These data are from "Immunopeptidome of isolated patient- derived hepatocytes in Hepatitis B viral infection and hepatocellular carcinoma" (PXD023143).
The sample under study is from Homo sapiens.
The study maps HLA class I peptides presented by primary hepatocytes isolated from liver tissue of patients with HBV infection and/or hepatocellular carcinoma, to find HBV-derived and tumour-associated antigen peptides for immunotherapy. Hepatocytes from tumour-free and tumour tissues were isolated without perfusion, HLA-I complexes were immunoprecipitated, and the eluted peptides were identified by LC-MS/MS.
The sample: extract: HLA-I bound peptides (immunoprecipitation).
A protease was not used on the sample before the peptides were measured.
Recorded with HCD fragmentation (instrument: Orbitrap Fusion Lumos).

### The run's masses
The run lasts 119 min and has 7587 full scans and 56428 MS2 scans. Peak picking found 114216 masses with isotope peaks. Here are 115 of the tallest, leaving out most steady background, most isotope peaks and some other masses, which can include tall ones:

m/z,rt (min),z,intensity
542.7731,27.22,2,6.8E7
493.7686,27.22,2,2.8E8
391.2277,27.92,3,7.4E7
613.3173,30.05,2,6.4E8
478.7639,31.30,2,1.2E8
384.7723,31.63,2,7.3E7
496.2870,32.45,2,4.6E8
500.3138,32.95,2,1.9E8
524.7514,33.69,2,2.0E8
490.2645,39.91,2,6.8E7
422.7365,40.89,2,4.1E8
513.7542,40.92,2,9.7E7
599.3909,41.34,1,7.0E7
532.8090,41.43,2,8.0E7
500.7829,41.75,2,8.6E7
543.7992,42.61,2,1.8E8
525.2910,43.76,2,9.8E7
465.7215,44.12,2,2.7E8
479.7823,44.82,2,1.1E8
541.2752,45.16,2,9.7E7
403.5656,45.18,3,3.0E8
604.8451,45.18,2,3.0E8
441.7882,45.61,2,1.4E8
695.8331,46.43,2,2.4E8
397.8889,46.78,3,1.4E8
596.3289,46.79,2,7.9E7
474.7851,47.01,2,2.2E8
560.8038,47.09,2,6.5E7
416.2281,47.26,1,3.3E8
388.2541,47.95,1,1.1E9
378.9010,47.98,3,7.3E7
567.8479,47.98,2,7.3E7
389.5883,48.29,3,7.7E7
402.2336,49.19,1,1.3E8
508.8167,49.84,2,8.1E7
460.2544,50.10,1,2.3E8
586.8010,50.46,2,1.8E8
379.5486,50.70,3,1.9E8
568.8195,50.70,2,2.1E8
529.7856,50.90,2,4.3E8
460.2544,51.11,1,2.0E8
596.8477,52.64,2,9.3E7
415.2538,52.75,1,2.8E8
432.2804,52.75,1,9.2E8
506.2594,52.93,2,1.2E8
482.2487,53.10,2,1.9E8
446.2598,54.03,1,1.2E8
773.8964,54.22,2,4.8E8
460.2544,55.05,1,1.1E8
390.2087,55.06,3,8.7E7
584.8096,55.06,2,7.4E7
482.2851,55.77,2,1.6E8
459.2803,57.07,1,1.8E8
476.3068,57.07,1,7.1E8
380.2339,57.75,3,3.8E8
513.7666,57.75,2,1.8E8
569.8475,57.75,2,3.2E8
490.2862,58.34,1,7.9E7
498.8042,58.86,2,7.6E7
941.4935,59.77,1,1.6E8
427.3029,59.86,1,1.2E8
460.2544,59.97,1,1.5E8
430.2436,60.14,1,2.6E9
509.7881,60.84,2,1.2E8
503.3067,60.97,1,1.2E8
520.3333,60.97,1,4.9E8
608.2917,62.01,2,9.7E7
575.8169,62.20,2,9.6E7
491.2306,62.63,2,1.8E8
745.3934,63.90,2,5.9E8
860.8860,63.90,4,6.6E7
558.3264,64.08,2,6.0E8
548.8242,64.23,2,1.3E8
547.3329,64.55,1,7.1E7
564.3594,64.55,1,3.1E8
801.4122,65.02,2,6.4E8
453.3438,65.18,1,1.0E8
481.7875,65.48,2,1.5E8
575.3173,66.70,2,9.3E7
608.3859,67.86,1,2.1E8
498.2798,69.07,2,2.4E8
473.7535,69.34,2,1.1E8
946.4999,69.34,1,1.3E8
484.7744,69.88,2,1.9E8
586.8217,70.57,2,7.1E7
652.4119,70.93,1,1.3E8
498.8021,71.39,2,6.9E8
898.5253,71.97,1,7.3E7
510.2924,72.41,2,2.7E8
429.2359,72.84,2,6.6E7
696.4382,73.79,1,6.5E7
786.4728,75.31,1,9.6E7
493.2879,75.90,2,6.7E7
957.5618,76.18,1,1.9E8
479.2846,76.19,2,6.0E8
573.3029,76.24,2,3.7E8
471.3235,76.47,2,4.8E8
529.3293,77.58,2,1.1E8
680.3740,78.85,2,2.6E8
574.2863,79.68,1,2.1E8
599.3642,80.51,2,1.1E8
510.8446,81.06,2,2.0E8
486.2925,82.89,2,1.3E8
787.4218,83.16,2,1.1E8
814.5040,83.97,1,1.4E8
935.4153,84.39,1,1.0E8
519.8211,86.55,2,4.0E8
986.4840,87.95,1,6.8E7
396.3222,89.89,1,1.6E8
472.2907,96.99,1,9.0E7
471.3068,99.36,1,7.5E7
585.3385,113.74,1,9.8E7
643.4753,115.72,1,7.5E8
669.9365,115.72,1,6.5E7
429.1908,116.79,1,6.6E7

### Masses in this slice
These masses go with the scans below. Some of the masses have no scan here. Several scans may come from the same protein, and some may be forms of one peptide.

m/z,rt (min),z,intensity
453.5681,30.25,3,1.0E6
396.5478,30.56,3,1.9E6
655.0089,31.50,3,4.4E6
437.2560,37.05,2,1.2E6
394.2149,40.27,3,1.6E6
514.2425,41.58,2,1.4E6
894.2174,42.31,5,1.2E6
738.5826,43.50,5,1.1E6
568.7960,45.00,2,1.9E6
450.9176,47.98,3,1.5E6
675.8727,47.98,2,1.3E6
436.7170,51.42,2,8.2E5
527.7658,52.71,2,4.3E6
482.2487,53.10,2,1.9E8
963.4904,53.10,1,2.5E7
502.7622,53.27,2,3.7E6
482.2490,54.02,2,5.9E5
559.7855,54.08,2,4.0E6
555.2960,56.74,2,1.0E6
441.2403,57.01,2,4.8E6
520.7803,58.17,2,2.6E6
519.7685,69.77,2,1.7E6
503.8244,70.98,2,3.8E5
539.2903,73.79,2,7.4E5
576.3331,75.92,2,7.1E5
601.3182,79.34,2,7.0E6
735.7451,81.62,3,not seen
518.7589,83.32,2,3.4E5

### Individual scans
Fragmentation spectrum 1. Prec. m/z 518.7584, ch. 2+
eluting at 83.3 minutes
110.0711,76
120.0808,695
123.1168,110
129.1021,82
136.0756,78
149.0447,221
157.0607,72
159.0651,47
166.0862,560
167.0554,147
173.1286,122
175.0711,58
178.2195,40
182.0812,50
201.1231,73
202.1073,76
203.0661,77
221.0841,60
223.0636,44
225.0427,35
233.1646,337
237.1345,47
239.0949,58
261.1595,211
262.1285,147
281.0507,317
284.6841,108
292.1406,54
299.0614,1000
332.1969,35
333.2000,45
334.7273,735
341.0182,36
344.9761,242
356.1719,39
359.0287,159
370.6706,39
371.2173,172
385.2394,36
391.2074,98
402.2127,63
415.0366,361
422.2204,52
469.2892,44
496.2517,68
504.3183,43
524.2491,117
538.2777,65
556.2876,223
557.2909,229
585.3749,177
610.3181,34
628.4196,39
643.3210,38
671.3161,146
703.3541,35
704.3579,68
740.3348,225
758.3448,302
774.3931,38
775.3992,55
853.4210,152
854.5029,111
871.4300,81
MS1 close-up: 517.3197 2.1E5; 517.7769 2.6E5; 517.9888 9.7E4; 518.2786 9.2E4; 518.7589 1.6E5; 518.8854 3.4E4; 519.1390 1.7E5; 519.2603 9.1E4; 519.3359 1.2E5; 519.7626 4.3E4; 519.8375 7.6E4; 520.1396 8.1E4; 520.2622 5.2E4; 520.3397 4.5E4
First choice: SDLAHFSLF
P(correct): 90%
From: Acyl-CoA dehydrogenase family member 11 (ACAD11, Q709F0)
Marked peaks:
- 110.07: immonium H
- 120.08: immonium F
- 166.09: y1
- 175.07: a2
- 203.07: b2
- 261.16: y2-H2O
- 356.17: int. AHF
- 370.67: b7-H2O 2+
- 496.25: a5
- 524.25: b5
- 643.32: a6
- 671.32: b6
- 703.35: y6-H2O
- 740.33: b7-H2O
- 758.34: b7
- 853.42: b8-H2O
- 871.43: b8

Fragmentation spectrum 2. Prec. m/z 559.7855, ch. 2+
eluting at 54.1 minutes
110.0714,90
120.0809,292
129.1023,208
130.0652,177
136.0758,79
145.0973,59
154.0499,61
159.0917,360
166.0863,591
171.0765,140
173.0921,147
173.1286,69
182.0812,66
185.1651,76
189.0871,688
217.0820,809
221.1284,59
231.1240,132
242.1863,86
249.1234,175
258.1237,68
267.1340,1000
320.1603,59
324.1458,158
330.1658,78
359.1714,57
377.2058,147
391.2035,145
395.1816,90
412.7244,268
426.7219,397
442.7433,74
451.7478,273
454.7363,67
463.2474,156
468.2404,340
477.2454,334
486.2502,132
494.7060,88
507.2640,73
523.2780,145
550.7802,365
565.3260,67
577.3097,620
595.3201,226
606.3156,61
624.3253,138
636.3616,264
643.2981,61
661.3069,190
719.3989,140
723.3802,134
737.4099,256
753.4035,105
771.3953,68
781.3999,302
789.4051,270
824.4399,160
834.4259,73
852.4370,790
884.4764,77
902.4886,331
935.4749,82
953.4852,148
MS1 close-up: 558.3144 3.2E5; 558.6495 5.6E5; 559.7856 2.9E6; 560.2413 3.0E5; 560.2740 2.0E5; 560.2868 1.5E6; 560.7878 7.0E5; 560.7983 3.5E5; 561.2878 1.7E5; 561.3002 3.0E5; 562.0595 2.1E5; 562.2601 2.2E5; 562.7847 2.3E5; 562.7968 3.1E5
First choice: SELKHWATF
P(correct): 99%
From: Sialidase-3 (NEU3, Q9UQ49)
Marked peaks:
- 110.07: immonium H
- 120.08: immonium F
- 145.10: int. AT-CO
- 159.09: immonium W
- 166.09: y1
- 173.09: int. AT
- 189.09: a2
- 217.08: b2
- 242.19: int. LK
- 249.12: y2-H2O
- 258.12: int. WA
- 267.13: y2
- 320.16: y3-H2O
- 324.15: int. HW
- 330.17: b3
- 359.17: int. WAT
- 391.20: b6 2+
- 395.18: int. HWA
- 426.72: b7 2+
- 442.74: y7-H2O 2+
- 451.75: y7 2+
- 468.24: b8-H2O 2+
- 477.25: b8 2+
- 507.26: y8-H2O 2+
- 523.28: int. KHWA
- 550.78: parent-H2O 2+
- 565.33: int. LKHW
- 577.31: b5-H2O
- 595.32: b5
- 643.30: y5-H2O
- 661.31: y5
- 753.40: a6
- 771.40: y6-H2O
- 781.40: b6
- 789.41: y6
- 824.44: a7
- 834.43: b7-H2O
- 852.44: b7
- 884.48: y7-H2O
- 902.49: y7
- 935.47: b8-H2O
- 953.49: b8

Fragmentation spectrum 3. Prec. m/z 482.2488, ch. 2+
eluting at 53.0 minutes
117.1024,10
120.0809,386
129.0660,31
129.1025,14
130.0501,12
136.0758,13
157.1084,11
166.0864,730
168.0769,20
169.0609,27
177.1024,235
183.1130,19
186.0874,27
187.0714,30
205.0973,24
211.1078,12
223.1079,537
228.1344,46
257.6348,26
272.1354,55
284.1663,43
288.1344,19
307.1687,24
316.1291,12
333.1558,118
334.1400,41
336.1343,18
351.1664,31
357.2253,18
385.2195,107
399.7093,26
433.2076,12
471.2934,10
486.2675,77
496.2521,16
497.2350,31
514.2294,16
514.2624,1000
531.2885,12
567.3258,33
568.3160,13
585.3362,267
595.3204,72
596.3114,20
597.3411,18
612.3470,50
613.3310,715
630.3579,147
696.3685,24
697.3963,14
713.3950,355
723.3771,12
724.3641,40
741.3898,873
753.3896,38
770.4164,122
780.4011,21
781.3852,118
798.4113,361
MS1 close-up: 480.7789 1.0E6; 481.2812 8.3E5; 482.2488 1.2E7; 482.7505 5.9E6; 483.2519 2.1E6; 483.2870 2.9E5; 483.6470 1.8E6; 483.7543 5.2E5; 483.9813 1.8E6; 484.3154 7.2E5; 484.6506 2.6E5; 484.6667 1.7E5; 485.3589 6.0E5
First choice: RDIEVQGF
P(correct): 99%
From: Cytochrome P450 2D6 (CYP2D6, P10635) (or a close relative)
Marked peaks:
- 120.08: immonium F
- 166.09: y1
- 186.09: int. QG
- 205.10: y2-H2O
- 223.11: y2
- 228.13: int. VQ
- 257.63: b4 2+
- 272.14: b2
- 307.17: b5 2+
- 333.16: y3-H2O
- 334.14: y3-NH3
- 351.17: y3
- 357.23: a3
- 385.22: b3
- 399.71: b7 2+
- 433.21: y4-NH3
- 486.27: a4
- 496.25: b4-H2O
- 497.24: b4-NH3
- 514.26: b4
- 585.34: a5
- 595.32: b5-H2O
- 613.33: b5
- 713.40: a6
- 723.38: b6-H2O
- 724.36: b6-NH3
- 741.39: b6
- 770.42: a7
- 780.40: b7-H2O
- 781.39: b7-NH3
- 798.41: b7

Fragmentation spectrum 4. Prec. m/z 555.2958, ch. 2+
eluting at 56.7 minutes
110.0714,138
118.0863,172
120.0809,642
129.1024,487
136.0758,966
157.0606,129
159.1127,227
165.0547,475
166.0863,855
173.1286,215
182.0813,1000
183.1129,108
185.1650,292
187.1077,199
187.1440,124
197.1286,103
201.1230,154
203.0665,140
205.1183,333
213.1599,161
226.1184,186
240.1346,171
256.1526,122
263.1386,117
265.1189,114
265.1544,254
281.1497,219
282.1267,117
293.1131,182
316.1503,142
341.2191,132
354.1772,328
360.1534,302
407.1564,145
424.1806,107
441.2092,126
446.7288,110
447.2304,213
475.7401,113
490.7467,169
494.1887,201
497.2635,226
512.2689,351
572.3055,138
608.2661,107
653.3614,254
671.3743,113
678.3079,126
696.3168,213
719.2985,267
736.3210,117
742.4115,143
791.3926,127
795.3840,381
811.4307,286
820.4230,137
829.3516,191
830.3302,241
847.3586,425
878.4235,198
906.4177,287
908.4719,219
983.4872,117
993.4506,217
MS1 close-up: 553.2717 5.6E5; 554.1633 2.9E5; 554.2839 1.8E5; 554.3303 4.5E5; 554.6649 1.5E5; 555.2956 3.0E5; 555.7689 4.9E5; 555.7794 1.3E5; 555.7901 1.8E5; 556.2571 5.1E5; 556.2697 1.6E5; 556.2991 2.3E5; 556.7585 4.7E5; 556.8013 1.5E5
First choice: VLQGSSVASVY
P(correct): 99%
From: Serum paraoxonase/arylesterase 2 (PON2, Q15165)
Marked peaks:
- 136.08: immonium Y
- 182.08: y1
- 185.17: a2
- 213.16: b2
- 263.14: y2-H2O
- 281.15: y2
- 341.22: b3
- 360.15: int. QGSS
- 572.31: b6
- 653.36: b7-H2O
- 671.37: b7
- 742.41: b8
- 811.43: b9-H2O
Probable second peptide in the scan: YENSPQQVF [z=2] - y1 166.09, y2 265.15, b2 293.11, b3 407.16, b4 494.19, b6 719.30, b7 847.36

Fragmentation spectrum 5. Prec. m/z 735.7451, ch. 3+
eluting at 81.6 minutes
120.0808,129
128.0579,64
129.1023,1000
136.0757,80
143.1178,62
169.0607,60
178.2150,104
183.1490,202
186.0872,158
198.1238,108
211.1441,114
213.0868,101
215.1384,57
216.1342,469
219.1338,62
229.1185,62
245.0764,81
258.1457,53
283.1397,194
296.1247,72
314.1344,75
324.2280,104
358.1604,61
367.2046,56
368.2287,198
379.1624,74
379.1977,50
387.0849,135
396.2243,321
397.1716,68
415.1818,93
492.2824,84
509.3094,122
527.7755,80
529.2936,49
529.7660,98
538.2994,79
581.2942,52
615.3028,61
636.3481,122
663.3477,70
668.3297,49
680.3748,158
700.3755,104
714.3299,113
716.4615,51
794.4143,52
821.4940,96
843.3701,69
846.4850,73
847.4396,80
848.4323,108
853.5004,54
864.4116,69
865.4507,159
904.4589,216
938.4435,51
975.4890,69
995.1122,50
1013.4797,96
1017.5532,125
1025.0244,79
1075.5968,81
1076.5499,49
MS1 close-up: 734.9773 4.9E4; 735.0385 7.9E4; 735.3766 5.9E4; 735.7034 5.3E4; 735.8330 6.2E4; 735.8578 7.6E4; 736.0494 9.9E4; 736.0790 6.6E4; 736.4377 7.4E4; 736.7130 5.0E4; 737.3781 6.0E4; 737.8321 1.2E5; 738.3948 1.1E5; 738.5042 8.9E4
First choice: ADRPPVPITQILGFGPRSQGV
P(correct): 90%
From: Cytochrome P450 2D6 (CYP2D6, P10635)
Marked peaks:
- 120.08: immonium F
- 169.06: b2-H2O
- 367.20: b7 2+
- 529.29: b10-H2O 2+
- 538.30: b10 2+
- 636.35: b6
- 680.37: y13 2+
- 700.38: y7
- 846.49: b8
- 847.44: y8
- 904.46: y9
- 1017.55: y10
- 1075.60: b10

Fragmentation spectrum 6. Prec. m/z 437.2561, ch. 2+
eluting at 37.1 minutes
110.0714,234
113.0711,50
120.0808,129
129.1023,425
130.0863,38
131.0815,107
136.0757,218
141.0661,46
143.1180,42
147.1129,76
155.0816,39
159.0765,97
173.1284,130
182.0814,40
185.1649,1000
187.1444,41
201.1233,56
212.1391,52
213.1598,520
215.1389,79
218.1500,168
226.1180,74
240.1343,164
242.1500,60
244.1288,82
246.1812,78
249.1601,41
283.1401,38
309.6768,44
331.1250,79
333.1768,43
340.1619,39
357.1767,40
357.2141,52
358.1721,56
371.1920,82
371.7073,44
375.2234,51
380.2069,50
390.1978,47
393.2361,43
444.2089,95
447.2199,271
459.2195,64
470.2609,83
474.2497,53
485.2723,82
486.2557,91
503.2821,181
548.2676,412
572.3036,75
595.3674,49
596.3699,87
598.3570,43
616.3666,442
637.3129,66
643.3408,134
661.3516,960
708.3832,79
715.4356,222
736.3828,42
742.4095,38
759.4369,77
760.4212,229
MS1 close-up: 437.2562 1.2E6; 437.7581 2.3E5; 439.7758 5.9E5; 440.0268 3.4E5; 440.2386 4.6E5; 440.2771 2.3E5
First choice: IVLTGGDKA
P(correct): 90%
Marked peaks:
- 131.08: int. TG-CO
- 141.07: int. TG-H2O
- 159.08: int. TG
- 185.16: a2
- 187.14: int. LT-CO
- 201.12: y2-NH3
- 213.16: b2
- 215.14: int. LT
- 218.15: y2
- 244.13: int. DK
- 331.13: int. TGGD
- 333.18: y3
- 358.17: int. GGDK
- 371.71: y8-H2O 2+
- 390.20: y4
- 447.22: y5
- 548.27: y6
- 643.34: y7-H2O
- 661.35: y7
- 742.41: y8-H2O
- 760.42: y8

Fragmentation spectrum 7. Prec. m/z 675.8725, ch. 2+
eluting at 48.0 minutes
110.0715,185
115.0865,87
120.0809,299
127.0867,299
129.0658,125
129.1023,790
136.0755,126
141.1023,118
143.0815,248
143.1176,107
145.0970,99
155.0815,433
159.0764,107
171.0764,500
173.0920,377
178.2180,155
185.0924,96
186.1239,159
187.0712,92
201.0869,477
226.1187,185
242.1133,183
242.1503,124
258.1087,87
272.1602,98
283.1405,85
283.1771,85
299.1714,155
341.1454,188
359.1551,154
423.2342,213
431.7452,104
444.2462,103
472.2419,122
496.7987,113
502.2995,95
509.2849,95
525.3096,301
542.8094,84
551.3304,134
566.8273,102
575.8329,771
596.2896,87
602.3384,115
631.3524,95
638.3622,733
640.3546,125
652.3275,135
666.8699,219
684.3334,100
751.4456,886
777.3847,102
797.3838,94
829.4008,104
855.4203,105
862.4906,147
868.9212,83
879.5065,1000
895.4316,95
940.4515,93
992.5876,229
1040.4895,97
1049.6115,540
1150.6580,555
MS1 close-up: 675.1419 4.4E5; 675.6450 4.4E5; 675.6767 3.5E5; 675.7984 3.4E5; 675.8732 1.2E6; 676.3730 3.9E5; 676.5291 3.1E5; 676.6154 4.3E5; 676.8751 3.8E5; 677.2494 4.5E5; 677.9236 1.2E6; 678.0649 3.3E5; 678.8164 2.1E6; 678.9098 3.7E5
First choice: AETGLQLSKRTF
P(correct): 99%
From: Acyl-CoA dehydrogenase family member 11 (ACAD11, Q709F0)
Marked peaks:
- 120.08: immonium F
- 159.08: int. TG
- 173.09: a2
- 201.09: b2
- 242.15: int. LQ
- 272.16: int. TGL
- 299.17: int. GLQ
- 341.15: b4-H2O
- 359.16: b4
- 423.23: y3
- 431.75: y7-NH3 2+
- 444.25: a5
- 472.24: b5
- 496.80: y8 2+
- 525.31: y9 2+
- 542.81: b10 2+
- 551.33: y4
- 566.83: y10-H2O 2+
- 575.83: y10 2+
- 631.35: y11-H2O 2+
- 638.36: y5
- 640.35: y11 2+
- 666.87: parent-H2O 2+
- 751.45: y6
- 879.51: y7
- 992.59: y8
- 1049.61: y9
- 1150.66: y10

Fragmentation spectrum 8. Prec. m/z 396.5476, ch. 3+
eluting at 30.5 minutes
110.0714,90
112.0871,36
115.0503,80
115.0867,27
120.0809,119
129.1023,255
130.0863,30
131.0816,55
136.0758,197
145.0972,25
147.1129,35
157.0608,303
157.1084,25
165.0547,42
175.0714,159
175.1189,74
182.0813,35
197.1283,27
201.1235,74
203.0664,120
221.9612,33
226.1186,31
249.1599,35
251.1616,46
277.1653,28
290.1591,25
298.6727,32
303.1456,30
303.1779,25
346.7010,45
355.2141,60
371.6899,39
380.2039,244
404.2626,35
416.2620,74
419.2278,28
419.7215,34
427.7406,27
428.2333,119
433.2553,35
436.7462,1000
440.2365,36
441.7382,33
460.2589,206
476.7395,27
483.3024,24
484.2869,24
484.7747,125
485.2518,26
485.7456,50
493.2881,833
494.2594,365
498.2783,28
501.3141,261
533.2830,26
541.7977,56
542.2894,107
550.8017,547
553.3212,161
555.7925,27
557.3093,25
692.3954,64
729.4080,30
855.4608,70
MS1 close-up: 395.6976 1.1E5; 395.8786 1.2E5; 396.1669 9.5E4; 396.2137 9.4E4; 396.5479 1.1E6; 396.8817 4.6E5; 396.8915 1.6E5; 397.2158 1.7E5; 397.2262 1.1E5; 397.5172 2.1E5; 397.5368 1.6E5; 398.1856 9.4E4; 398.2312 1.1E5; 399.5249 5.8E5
First choice: SDLYRHQRL
P(correct): 99%
From: Zinc finger protein 449 (ZNF449, Q6P9G9)
Marked peaks:
- 110.07: immonium H
- 112.09: immonium R-NH3
- 136.08: immonium Y
- 175.07: a2
- 203.07: b2
- 277.17: y4 2+
- 346.70: y5-NH3 2+
- 355.21: y5 2+
- 416.26: y3
- 428.23: y6-NH3 2+
- 433.26: int. LYR
- 436.75: y6 2+
- 484.77: y7-NH3 2+
- 493.29: y7 2+
- 541.80: y8-H2O 2+
- 542.29: y8-NH3 2+
- 550.80: y8 2+
- 553.32: y4
- 692.40: y5-NH3
- 855.46: y6-NH3

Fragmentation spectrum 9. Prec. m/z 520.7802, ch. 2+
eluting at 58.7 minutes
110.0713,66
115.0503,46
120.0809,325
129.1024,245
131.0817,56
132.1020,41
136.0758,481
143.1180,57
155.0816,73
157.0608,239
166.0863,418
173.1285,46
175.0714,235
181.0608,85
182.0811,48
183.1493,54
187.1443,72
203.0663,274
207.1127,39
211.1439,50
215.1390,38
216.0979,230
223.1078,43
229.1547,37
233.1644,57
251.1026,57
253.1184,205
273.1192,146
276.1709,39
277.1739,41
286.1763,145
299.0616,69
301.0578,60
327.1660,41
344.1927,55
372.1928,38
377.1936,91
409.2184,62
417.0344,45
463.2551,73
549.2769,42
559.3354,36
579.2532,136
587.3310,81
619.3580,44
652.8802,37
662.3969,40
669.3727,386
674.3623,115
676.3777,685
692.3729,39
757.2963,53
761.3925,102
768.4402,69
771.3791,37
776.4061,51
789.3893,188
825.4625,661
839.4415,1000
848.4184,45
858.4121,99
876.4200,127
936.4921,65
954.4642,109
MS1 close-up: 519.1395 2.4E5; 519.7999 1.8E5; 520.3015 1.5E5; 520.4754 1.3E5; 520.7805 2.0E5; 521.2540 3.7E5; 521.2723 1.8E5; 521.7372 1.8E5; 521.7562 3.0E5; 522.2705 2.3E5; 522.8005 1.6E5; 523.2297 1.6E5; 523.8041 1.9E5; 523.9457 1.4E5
First choice: SQGVFLARY
P(correct): 99%
From: Cytochrome P450 2D6 (CYP2D6, P10635)
Marked peaks:
- 120.08: immonium F
- 136.08: immonium Y
- 182.08: y1
- 216.10: b2
- 273.12: b3
- 409.22: y3
- 669.37: y5
- 768.44: y6
- 825.46: y7
- 936.49: y8-NH3
Probable second peptide in the scan: SDYGRPLSF [z=2] - y1 166.09, b2 203.07, y2 253.12, y4 463.26, b5 579.25, y5 619.36, y6 676.38, b7 789.39, y7 839.44, b8 876.42, y8 954.46

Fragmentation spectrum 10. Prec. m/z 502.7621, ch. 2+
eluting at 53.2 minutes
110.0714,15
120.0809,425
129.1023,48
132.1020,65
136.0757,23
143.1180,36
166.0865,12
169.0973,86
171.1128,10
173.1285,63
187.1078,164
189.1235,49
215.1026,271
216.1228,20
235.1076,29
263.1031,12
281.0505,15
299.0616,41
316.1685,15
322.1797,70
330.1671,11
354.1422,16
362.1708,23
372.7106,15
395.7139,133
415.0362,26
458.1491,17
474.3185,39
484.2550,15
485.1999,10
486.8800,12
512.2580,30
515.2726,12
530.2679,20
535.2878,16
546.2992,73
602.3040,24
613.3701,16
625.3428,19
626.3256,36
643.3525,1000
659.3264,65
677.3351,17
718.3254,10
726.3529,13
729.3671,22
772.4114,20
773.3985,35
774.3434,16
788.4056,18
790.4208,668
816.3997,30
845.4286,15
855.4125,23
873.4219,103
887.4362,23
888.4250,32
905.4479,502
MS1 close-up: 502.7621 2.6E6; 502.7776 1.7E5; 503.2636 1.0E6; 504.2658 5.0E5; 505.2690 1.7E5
First choice: VDFPRNSGL
P(correct): 99%
From: Kinase non-catalytic C-lobe domain-containing protein 1 (KNDC1, Q76NI1)
Marked peaks:
- 120.08: immonium F
- 132.10: y1
- 171.11: y2-H2O
- 187.11: a2
- 189.12: y2
- 215.10: b2
- 235.11: int. DF-CO
- 263.10: int. DF
- 322.18: y6 2+
- 362.17: b3
- 395.71: y7 2+
- 512.26: int. PRNSG
- 515.27: int. FPRN
- 546.30: y5
- 625.34: y6-H2O
- 626.33: y6-NH3
- 643.35: y6
- 729.37: b6
- 772.41: y7-H2O
- 773.40: y7-NH3
- 788.41: a7
- 790.42: y7
- 816.40: b7
- 845.43: a8
- 855.41: b8-H2O
- 873.42: b8
- 887.44: y8-H2O
- 888.43: y8-NH3
- 905.45: y8

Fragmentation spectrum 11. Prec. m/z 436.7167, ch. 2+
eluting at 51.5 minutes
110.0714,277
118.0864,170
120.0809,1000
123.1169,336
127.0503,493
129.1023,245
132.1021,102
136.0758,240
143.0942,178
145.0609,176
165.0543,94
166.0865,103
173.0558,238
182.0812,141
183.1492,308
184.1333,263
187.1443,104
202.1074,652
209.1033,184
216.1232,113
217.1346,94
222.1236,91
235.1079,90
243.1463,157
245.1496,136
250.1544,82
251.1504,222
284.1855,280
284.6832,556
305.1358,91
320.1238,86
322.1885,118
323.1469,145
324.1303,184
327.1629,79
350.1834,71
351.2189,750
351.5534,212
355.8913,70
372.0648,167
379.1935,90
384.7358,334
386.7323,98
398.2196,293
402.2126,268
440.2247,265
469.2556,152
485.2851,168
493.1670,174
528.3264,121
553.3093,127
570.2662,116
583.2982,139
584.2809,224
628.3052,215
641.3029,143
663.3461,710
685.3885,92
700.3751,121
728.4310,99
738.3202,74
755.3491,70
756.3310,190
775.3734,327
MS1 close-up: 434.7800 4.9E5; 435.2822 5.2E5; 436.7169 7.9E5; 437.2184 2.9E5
First choice: GDFIHANV
P(correct): 99%
From: N(6)-adenosine-methyltransferase non-catalytic subunit METTL14 (METTL14, Q9HCE5)
Marked peaks:
- 110.07: immonium H
- 118.09: y1
- 120.08: immonium F
- 145.06: a2
- 173.06: b2
- 320.12: b3
- 322.19: int. IHA
- 323.15: int. HAN
- 398.22: int. FIH
- 440.22: y4
- 469.26: int. FIHA
- 553.31: y5
- 570.27: b5
- 641.30: b6
- 700.38: y6
- 738.32: b7-NH3
- 755.35: b7

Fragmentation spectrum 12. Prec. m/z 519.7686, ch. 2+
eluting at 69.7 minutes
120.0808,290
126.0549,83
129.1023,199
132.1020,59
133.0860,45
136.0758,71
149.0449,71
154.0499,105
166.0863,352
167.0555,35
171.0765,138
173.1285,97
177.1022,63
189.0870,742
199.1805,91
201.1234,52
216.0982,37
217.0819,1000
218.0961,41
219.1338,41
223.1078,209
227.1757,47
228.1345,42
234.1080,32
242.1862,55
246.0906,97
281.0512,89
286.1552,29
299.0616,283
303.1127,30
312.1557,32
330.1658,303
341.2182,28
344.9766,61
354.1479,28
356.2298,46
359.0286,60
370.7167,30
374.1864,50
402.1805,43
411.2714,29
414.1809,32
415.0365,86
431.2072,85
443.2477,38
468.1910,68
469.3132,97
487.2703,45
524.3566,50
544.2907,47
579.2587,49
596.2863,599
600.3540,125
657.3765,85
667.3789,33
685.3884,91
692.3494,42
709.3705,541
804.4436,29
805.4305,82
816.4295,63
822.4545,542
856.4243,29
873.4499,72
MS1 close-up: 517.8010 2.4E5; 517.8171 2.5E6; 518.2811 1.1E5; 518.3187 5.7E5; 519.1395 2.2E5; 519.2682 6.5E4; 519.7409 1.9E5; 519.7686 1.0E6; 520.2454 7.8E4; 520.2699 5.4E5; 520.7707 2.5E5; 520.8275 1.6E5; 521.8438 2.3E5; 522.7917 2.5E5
First choice: SELLKNMGF
P(correct): 99%
From: Spatacsin (SPG11, Q96JI7)
Marked peaks:
- 120.08: immonium F
- 166.09: y1
- 189.09: a2
- 199.18: int. LL-CO
- 217.08: b2
- 218.10: int. NM-CO
- 223.11: y2
- 227.18: int. LL
- 242.19: int. LK
- 246.09: int. NM
- 303.11: int. NMG
- 312.16: b3-H2O
- 330.17: b3
- 354.15: y3
- 356.23: int. LKN
- 374.19: int. KNM
- 431.21: int. KNMG
- 443.25: b4
- 468.19: y4
- 469.31: int. LLKN
- 487.27: int. LKNM
- 579.26: y5-NH3
- 596.29: y5
- 667.38: b6-H2O
- 685.39: b6
- 692.35: y6-NH3
- 709.37: y6
- 805.43: y7-NH3
- 816.43: b7
- 822.45: y7
- 856.42: b8-NH3
- 873.45: b8

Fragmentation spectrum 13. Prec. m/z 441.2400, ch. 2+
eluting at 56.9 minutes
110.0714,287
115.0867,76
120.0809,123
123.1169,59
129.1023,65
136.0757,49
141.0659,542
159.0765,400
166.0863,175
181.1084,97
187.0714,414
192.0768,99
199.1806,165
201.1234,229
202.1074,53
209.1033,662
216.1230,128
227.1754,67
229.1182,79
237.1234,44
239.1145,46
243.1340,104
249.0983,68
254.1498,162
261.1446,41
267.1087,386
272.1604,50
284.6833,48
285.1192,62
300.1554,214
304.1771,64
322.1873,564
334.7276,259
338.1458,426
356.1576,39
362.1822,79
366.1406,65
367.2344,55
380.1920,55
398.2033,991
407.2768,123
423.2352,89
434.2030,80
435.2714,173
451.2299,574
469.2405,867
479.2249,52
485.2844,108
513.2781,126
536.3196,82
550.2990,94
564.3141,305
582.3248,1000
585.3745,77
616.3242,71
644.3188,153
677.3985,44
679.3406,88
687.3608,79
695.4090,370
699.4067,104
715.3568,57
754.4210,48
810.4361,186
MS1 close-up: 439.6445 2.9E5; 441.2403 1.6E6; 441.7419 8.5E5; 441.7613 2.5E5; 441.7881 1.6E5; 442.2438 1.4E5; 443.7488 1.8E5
First choice: ADILAHEI
P(correct): 99%
From: Serum paraoxonase/arylesterase 2 (PON2, Q15165)
Marked peaks:
- 110.07: immonium H
- 159.08: a2
- 181.11: int. AH-CO
- 187.07: b2
- 199.18: int. IL-CO
- 201.12: int. DI-CO
- 209.10: int. AH
- 227.18: int. IL
- 229.12: int. DI
- 239.11: int. HE-CO
- 243.13: y2-H2O
- 249.10: int. HE-H2O
- 261.14: y2
- 267.11: int. HE
- 272.16: a3
- 300.16: b3
- 322.19: int. LAH
- 338.15: int. AHE
- 380.19: y3-H2O
- 398.20: y3
- 435.27: int. ILAH
- 451.23: y4-H2O
- 469.24: y4
- 564.31: y5-H2O
- 582.32: y5
- 677.40: y6-H2O
- 695.41: y6
- 810.44: y7

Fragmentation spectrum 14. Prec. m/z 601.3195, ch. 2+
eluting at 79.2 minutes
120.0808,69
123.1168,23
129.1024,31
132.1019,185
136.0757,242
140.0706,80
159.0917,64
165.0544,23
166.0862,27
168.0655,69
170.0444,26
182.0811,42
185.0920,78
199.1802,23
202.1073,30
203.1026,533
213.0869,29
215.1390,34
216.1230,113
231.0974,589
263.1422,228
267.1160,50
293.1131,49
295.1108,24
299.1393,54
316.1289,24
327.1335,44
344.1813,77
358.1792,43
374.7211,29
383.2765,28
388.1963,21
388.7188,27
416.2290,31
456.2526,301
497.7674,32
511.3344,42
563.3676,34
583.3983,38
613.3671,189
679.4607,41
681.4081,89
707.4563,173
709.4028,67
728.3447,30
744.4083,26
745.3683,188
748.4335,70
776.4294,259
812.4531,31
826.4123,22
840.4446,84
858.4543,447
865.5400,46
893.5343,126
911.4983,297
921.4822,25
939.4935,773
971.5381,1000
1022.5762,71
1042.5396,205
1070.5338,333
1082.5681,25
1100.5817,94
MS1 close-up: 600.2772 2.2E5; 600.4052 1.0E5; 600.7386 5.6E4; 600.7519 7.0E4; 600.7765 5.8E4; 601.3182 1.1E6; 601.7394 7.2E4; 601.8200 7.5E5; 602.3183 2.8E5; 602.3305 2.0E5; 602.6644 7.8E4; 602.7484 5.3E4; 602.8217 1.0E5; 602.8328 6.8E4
First choice: TELLRYYML
P(correct): 99%
From: Sorting nexin-5 (SNX5, Q9Y5X3)
Marked peaks:
- 132.10: y1
- 136.08: immonium Y
- 203.10: a2
- 213.09: b2-H2O
- 231.10: b2
- 263.14: y2
- 267.12: int. YM-CO
- 295.11: int. YM
- 299.14: int. YY-CO
- 327.13: int. YY
- 344.18: b3
- 383.28: int. LLR
- 388.72: b6 2+
- 613.37: b5
- 728.34: y5-NH3
- 745.37: y5
- 748.43: a6
- 776.43: b6
- 858.45: y6
- 911.50: a7
- 921.48: b7-H2O
- 939.49: b7
- 971.54: y7
- 1042.54: a8
- 1070.53: b8
- 1082.57: y8-H2O
- 1100.58: y8

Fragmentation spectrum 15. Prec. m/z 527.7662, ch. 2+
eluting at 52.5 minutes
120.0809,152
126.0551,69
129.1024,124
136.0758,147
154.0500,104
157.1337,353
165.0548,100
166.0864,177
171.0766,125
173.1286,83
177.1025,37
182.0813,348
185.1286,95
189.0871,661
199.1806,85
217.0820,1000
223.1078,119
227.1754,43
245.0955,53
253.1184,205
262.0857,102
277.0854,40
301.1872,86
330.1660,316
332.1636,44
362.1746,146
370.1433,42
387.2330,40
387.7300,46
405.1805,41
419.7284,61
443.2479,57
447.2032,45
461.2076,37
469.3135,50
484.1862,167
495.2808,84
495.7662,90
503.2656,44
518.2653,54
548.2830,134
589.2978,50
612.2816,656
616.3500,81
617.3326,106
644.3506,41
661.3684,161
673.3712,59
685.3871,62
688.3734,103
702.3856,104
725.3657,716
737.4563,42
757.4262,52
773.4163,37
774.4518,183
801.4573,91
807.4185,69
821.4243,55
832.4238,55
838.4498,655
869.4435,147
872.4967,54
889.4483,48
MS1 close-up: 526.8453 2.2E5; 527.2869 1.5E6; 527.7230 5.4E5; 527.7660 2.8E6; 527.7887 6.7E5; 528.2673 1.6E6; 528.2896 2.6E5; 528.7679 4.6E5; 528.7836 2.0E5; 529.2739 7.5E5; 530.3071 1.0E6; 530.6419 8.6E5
Against scan 12, this peptide measures about 16.00 Da heavier. The peaks in common include scan 12's b2, b3, b4, b6, y1 and y2. Shifted by that mass: that scan's b7 to 832.42, b8 to 889.45, y3 to 370.14, y4 to 484.19, y5 to 612.28.
First choice: SELLKNM(+15.99)GF
P(correct): 99%
From: Spatacsin (SPG11, Q96JI7)
Marked peaks:
- 120.08: immonium F
- 166.09: y1
- 189.09: a2
- 199.18: int. LL-CO
- 217.08: b2
- 223.11: y2
- 227.18: int. LL
- 262.09: int. NM(+15.99)
- 330.17: b3
- 370.14: y3
- 387.73: y7-CH4SO 2+
- 419.73: y7 2+
- 443.25: b4
- 447.20: int. KNM(+15.99)G
- 469.31: int. LLKN
- 484.19: y4
- 495.77: parent-CH4SO 2+
- 503.27: int. LKNM(+15.99)
- 548.28: y5-CH4SO
- 612.28: y5
- 661.37: y6-CH4SO
- 685.39: b6
- 725.37: y6
- 774.45: y7-CH4SO
- 821.42: y7-NH3
- 832.42: b7
- 838.45: y7
- 889.45: b8

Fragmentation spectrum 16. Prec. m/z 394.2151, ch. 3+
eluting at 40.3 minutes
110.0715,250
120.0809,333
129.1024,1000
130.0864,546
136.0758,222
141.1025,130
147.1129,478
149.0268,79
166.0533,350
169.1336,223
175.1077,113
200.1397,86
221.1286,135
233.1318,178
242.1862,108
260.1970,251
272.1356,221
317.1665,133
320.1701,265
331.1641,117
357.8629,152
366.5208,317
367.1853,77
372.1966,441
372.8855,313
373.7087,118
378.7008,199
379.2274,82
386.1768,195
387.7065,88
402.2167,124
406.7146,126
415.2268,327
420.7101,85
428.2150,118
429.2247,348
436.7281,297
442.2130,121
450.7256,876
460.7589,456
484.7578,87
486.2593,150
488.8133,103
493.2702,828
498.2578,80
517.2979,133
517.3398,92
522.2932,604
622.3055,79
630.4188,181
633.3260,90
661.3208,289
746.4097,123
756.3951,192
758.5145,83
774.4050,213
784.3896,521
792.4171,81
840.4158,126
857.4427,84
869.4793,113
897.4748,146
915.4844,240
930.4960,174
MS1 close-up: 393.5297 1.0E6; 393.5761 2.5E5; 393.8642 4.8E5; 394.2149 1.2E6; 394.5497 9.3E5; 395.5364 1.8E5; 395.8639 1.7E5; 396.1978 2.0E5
First choice: M(+15.99)LYRFGHLK
P(correct): 99%
From: Alkylglycerol monooxygenase (AGMO, Q6ZNB7)
Marked peaks:
- 110.07: immonium H
- 120.08: immonium F
- 129.10: y1-H2O
- 130.09: y1-NH3
- 136.08: immonium Y
- 147.11: y1
- 233.13: a2
- 242.19: y2-H2O
- 260.20: y2
- 379.23: y6 2+
- 460.76: y7 2+
- 498.26: int. RFGH
- 517.30: y8 2+
- 857.44: b7-CH4SO

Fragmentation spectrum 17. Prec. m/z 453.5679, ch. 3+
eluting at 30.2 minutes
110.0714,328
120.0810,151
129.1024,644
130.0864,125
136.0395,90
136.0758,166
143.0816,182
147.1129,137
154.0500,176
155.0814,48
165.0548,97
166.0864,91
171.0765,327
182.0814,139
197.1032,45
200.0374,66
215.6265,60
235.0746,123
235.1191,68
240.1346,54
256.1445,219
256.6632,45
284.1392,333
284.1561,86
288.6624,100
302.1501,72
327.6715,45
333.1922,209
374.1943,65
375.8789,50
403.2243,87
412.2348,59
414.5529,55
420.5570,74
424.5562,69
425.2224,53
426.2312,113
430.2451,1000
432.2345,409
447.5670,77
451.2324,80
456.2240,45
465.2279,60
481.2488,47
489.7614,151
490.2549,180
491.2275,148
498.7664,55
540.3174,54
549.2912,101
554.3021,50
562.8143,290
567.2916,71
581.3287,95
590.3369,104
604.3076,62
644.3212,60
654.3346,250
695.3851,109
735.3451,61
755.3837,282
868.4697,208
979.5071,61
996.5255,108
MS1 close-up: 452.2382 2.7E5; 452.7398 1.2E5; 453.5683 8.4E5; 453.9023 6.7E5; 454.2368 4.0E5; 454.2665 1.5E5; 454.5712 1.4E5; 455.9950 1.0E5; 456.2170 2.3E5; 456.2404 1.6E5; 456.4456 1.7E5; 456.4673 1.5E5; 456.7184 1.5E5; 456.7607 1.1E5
First choice: SM(+15.99)KQLTSHPWK
P(correct): 99%
From: Alkylglycerol monooxygenase (AGMO, Q6ZNB7)
Marked peaks:
- 110.07: immonium H
- 129.10: y1-H2O
- 130.09: y1-NH3
- 147.11: y1
- 171.08: b2-CH4SO
- 215.63: y3 2+
- 235.07: b2
- 235.12: int. HP
- 256.14: int. PW-CO
- 284.14: int. PW
- 284.16: y4 2+
- 327.67: y5 2+
- 333.19: y2
- 412.23: y3-H2O
- 424.56: y10 3+
- 430.25: y3
- 432.23: parent-CH4SO 3+
- 447.57: parent-H2O 3+
- 456.22: b8-H2O 2+
- 465.23: b8 2+
- 489.76: y8-H2O 2+
- 490.25: y8-NH3 2+
- 491.23: b4
- 498.77: y8 2+
- 540.32: b5-CH4SO
- 549.29: y4-H2O
- 554.30: y9-NH3 2+
- 562.81: y9 2+
- 604.31: b5
- 654.33: y5
- 755.38: y6
- 868.47: y7
- 979.51: y8-NH3
- 996.53: y8

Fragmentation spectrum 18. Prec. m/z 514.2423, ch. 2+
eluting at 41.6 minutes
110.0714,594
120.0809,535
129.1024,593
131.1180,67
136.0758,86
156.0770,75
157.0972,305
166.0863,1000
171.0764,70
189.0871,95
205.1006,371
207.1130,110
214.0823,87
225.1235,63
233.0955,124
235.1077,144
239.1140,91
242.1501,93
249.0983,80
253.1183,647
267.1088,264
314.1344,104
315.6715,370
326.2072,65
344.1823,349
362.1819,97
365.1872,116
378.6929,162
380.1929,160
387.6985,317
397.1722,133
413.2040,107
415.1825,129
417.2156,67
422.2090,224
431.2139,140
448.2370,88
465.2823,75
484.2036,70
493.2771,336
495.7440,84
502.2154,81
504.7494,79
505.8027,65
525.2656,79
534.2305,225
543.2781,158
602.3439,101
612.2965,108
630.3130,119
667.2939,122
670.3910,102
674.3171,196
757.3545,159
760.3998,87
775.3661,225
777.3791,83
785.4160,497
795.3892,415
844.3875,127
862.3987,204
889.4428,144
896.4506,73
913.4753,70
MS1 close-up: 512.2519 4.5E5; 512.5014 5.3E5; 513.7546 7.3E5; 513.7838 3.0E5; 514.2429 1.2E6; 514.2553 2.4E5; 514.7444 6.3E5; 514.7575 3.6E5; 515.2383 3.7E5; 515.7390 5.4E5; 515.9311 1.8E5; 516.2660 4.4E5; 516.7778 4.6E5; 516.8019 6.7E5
First choice: TMKPSETSF
P(correct): 99%
From: Alkylglycerol monooxygenase (AGMO, Q6ZNB7)
Marked peaks:
- 120.08: immonium F
- 166.09: y1
- 205.10: a2
- 233.10: b2
- 235.11: y2-H2O
- 253.12: y2
- 314.13: int. PSE
- 415.18: int. PSET
- 502.22: int. PSETS
- 667.29: y6
- 674.32: b6
- 757.35: b7-H2O
- 775.37: b7
- 777.38: y7-H2O
- 795.39: y7
- 844.39: b8-H2O
- 862.40: b8
Probable second peptide in the scan: HELIHGSSF [z=2] - b2 267.11, b3 380.19, y4 397.17, b4 493.28, y5 534.23, y7 760.40, y8 889.44

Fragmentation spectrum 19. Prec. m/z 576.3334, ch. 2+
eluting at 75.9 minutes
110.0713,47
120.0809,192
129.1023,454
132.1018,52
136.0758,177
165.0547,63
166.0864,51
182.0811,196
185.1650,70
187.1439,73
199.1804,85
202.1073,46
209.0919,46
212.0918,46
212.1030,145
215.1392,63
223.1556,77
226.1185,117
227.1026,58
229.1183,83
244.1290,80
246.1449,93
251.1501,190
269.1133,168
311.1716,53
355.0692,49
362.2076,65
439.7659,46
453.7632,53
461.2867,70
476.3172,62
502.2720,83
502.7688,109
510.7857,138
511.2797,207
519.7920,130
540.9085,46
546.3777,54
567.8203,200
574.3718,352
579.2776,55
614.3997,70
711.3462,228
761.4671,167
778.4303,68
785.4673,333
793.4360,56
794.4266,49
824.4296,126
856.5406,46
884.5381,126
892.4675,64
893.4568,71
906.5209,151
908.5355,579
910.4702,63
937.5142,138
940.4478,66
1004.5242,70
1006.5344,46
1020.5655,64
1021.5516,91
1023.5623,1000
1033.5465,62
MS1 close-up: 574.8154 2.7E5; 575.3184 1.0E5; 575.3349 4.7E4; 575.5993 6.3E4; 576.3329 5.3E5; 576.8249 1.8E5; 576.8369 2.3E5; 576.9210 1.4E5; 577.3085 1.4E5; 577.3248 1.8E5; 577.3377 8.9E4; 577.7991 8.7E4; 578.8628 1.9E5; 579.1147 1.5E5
First choice: KDFFRVLNL
P(correct): 99%
From: Nuclear prelamin A recognition factor (NARF, Q9UHQ1)
Marked peaks:
- 120.08: immonium F
- 132.10: y1
- 226.12: b2-H2O
- 227.10: b2-NH3
- 229.12: y2-NH3
- 244.13: b2
- 246.14: y2
- 453.76: b7 2+
- 502.27: b8-NH3 2+
- 510.79: b8 2+
- 567.82: parent-NH3 2+
- 614.40: y5
- 761.47: y6
- 793.44: b6
- 906.52: b7
- 908.54: y7
- 1006.53: y8-NH3
- 1020.57: b8
- 1023.56: y8
Probable second peptide in the scan: HLPLLPNVSY [z=2] - y1 182.08, b2 251.15, y2 269.11, b4 461.29, b5 574.37, y5 579.28, b7 785.47, b8 884.54

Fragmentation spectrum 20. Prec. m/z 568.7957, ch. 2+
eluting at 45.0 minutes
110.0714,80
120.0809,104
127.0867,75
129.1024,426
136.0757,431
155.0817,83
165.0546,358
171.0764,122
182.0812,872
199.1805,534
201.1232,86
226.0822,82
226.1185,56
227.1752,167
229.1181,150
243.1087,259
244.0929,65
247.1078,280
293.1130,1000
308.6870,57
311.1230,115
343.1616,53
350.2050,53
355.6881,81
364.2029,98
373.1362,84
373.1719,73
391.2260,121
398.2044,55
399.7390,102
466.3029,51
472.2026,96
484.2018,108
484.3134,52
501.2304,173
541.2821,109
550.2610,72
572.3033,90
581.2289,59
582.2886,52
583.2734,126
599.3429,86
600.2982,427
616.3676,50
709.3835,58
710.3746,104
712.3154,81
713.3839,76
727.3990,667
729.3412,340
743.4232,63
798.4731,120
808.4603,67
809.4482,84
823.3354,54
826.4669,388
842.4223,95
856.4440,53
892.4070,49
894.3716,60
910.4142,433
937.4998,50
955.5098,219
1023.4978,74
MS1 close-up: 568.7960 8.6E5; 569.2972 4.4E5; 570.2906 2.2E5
First choice: LIKEDQVEY
P(correct): 99%
From: Dedicator of cytokinesis protein 11 (DOCK11, Q5JSL3)
Marked peaks:
- 136.08: immonium Y
- 182.08: y1
- 199.18: a2
- 201.12: int. VE-CO
- 227.18: b2
- 229.12: int. VE
- 244.09: int. DQ
- 293.11: y2-H2O
- 311.12: y2
- 343.16: int. DQV
- 355.69: b6-NH3 2+
- 364.20: b6 2+
- 373.14: int. EDQ
- 373.17: int. KED
- 466.30: b4-H2O
- 472.20: int. EDQV
- 484.31: b4
- 501.23: int. KEDQ
- 599.34: b5
- 709.38: b6-H2O
- 710.37: b6-NH3
- 727.40: b6
- 798.47: a7
- 808.46: b7-H2O
- 809.45: b7-NH3
- 826.47: b7
- 892.41: y7-H2O
- 910.41: y7
- 937.50: b8-H2O
- 955.51: b8
- 1023.50: y8

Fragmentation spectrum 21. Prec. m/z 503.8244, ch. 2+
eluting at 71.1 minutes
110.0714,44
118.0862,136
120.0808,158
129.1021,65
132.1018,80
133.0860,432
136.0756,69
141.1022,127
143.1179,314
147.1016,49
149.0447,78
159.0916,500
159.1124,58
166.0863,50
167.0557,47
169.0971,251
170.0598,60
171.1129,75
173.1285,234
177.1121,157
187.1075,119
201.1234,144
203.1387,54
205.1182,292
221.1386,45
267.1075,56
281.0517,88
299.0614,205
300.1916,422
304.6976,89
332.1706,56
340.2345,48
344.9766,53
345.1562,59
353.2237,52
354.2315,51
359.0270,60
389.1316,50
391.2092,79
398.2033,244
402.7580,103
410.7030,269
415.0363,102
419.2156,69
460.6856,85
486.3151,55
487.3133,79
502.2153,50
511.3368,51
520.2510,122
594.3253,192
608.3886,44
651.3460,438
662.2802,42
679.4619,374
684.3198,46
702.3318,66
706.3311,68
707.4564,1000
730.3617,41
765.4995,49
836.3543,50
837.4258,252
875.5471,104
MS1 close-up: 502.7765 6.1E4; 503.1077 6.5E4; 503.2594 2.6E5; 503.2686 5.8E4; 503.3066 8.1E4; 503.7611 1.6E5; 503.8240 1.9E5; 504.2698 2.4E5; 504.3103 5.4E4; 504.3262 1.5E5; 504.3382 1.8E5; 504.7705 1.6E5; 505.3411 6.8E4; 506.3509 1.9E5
First choice: LQRLPVPAL
P(correct): 99%
From: Protein DOP1B (DOP1B, Q9Y3R5)
Marked peaks:
- 132.10: y1
- 203.14: y2
- 300.19: y3
- 304.70: b5 2+
- 354.23: b6 2+
- 402.76: b7 2+
- 511.34: b4
- 608.39: b5
- 679.46: a6
- 707.46: b6
- 765.50: y7
- 875.55: b8
Probable second peptide in the scan: GLWGPVHEL [z=2] - b2 171.11, y3 398.20, y5 594.33, y6 651.35, y7 837.43

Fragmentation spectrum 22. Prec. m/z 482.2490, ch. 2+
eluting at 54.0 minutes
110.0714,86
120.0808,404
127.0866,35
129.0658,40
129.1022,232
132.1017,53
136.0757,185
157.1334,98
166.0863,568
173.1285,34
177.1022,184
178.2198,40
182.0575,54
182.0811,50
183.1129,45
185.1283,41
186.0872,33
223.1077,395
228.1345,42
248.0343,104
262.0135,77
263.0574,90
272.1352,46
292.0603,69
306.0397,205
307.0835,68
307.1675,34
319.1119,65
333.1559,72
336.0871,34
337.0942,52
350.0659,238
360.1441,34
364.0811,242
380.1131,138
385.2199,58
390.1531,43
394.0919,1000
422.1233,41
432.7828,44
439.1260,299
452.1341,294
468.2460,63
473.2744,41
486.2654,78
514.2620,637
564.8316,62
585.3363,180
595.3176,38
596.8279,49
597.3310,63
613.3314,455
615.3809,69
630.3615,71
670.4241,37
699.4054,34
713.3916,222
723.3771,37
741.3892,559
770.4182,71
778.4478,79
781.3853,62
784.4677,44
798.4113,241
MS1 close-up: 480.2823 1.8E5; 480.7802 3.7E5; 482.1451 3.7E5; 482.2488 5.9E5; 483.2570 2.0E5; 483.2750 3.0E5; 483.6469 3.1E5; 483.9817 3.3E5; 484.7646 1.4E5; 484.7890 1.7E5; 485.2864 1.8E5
The same precursor as scan 3. Shared peaks include that scan's b3, b4, b5, b5 2+, b6, b7, y1 and y2.
First choice: RDIEVQGF
P(correct): 99%
From: Cytochrome P450 2D6 (CYP2D6, P10635) (or a close relative)
Marked peaks:
- 120.08: immonium F
- 166.09: y1
- 223.11: y2
- 272.14: b2
- 307.17: b5 2+
- 333.16: y3-H2O
- 385.22: b3
- 486.27: a4
- 514.26: b4
- 585.34: a5
- 595.32: b5-H2O
- 613.33: b5
- 713.39: a6
- 723.38: b6-H2O
- 741.39: b6
- 770.42: a7
- 781.39: b7-NH3
- 798.41: b7

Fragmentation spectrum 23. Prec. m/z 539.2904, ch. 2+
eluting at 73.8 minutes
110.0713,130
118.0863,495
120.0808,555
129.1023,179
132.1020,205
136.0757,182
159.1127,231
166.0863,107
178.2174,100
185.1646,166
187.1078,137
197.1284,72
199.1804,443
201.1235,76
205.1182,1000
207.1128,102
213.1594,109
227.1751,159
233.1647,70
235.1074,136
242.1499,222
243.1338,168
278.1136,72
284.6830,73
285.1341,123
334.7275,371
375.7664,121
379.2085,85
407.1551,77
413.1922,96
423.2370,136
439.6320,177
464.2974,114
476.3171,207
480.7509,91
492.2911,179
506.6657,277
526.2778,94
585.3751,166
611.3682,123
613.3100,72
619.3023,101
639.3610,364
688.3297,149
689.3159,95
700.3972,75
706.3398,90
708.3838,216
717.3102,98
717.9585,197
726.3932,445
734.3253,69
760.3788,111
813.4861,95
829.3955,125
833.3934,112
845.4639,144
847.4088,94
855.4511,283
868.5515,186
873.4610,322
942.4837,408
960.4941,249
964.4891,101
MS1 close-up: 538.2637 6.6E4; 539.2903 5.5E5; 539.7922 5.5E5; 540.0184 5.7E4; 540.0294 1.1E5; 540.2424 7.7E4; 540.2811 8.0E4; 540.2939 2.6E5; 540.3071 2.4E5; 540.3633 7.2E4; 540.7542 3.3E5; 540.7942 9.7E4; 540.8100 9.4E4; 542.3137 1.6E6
First choice: LLQHFSFSV
P(correct): 99%
From: Cytochrome P450 2D6 (CYP2D6, P10635) (or a close relative)
Marked peaks:
- 110.07: immonium H
- 118.09: y1
- 120.08: immonium F
- 187.11: y2-H2O
- 199.18: a2
- 205.12: y2
- 207.11: int. FS-CO
- 227.18: b2
- 235.11: int. FS
- 242.15: int. LQ
- 285.13: int. HF
- 379.21: int. LQH
- 413.19: int. QHF
- 464.30: a4
- 480.75: b8 2+
- 492.29: b4
- 526.28: int. LQHF
- 611.37: a5
- 639.36: b5
- 708.38: b6-H2O
- 726.39: b6
- 833.39: y7-H2O
- 845.46: a7
- 855.45: b7-H2O
- 873.46: b7
- 942.48: b8-H2O
- 960.49: b8
- 964.49: y8

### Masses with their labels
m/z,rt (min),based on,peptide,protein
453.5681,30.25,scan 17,SM(+15.99)KQLTSHPWK,AGMO
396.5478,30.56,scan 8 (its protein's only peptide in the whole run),SDLYRHQRL,ZNF449 (rests on one peptide)
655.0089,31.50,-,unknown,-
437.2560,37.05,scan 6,IVLTGGDKA,-
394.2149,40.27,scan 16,M(+15.99)LYRFGHLK,AGMO
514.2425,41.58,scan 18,TMKPSETSF,AGMO
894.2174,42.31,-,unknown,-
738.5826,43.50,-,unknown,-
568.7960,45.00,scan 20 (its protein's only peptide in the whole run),LIKEDQVEY,DOCK11 (rests on one peptide)
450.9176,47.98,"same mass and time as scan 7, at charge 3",AETGLQLSKRTF,ACAD11
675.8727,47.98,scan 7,AETGLQLSKRTF,ACAD11
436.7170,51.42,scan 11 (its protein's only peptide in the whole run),GDFIHANV,METTL14 (rests on one peptide)
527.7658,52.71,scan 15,SELLKNM(+15.99)GF,SPG11
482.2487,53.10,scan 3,RDIEVQGF,CYP2D6 (or a close relative)
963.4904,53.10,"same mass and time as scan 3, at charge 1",RDIEVQGF,CYP2D6 (or a close relative)
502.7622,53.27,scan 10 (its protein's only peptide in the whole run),VDFPRNSGL,KNDC1 (rests on one peptide)
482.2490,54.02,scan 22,RDIEVQGF,CYP2D6 (or a close relative)
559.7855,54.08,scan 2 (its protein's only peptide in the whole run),SELKHWATF,NEU3 (rests on one peptide)
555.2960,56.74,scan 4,VLQGSSVASVY,PON2
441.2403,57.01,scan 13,ADILAHEI,PON2
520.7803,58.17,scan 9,SQGVFLARY,CYP2D6
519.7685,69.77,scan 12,SELLKNMGF,SPG11
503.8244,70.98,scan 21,LQRLPVPAL,DOP1B
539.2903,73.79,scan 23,LLQHFSFSV,CYP2D6 (or a close relative)
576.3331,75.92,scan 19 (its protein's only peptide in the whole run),KDFFRVLNL,NARF (rests on one peptide)
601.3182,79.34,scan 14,TELLRYYML,SNX5
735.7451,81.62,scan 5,ADRPPVPITQILGFGPRSQGV,CYP2D6
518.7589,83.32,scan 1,SDLAHFSLF,ACAD11

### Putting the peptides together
- Scans 1 and 7: 2 peptides of Acyl-CoA dehydrogenase family member 11 (ACAD11, Q709F0). These scans cover residues 253-261 and 348-359 of its 780 residues.
- Scans 3, 5, 9, 22 and 23: 4 peptides of Cytochrome P450 2D6 (CYP2D6, P10635). These scans cover residues 99-124, 380-387 and 460-468 of its 497 residues. 2 of the peptides could also come from a close relative.
- Scans 4 and 13: 2 peptides of Serum paraoxonase/arylesterase 2 (PON2, Q15165). These scans cover residues 237-244 and 326-336 of its 354 residues.
- Scans 16, 17 and 18: 3 peptides of Alkylglycerol monooxygenase (AGMO, Q6ZNB7). These scans cover residues 22-30, 402-410 and 435-445 of its 445 residues.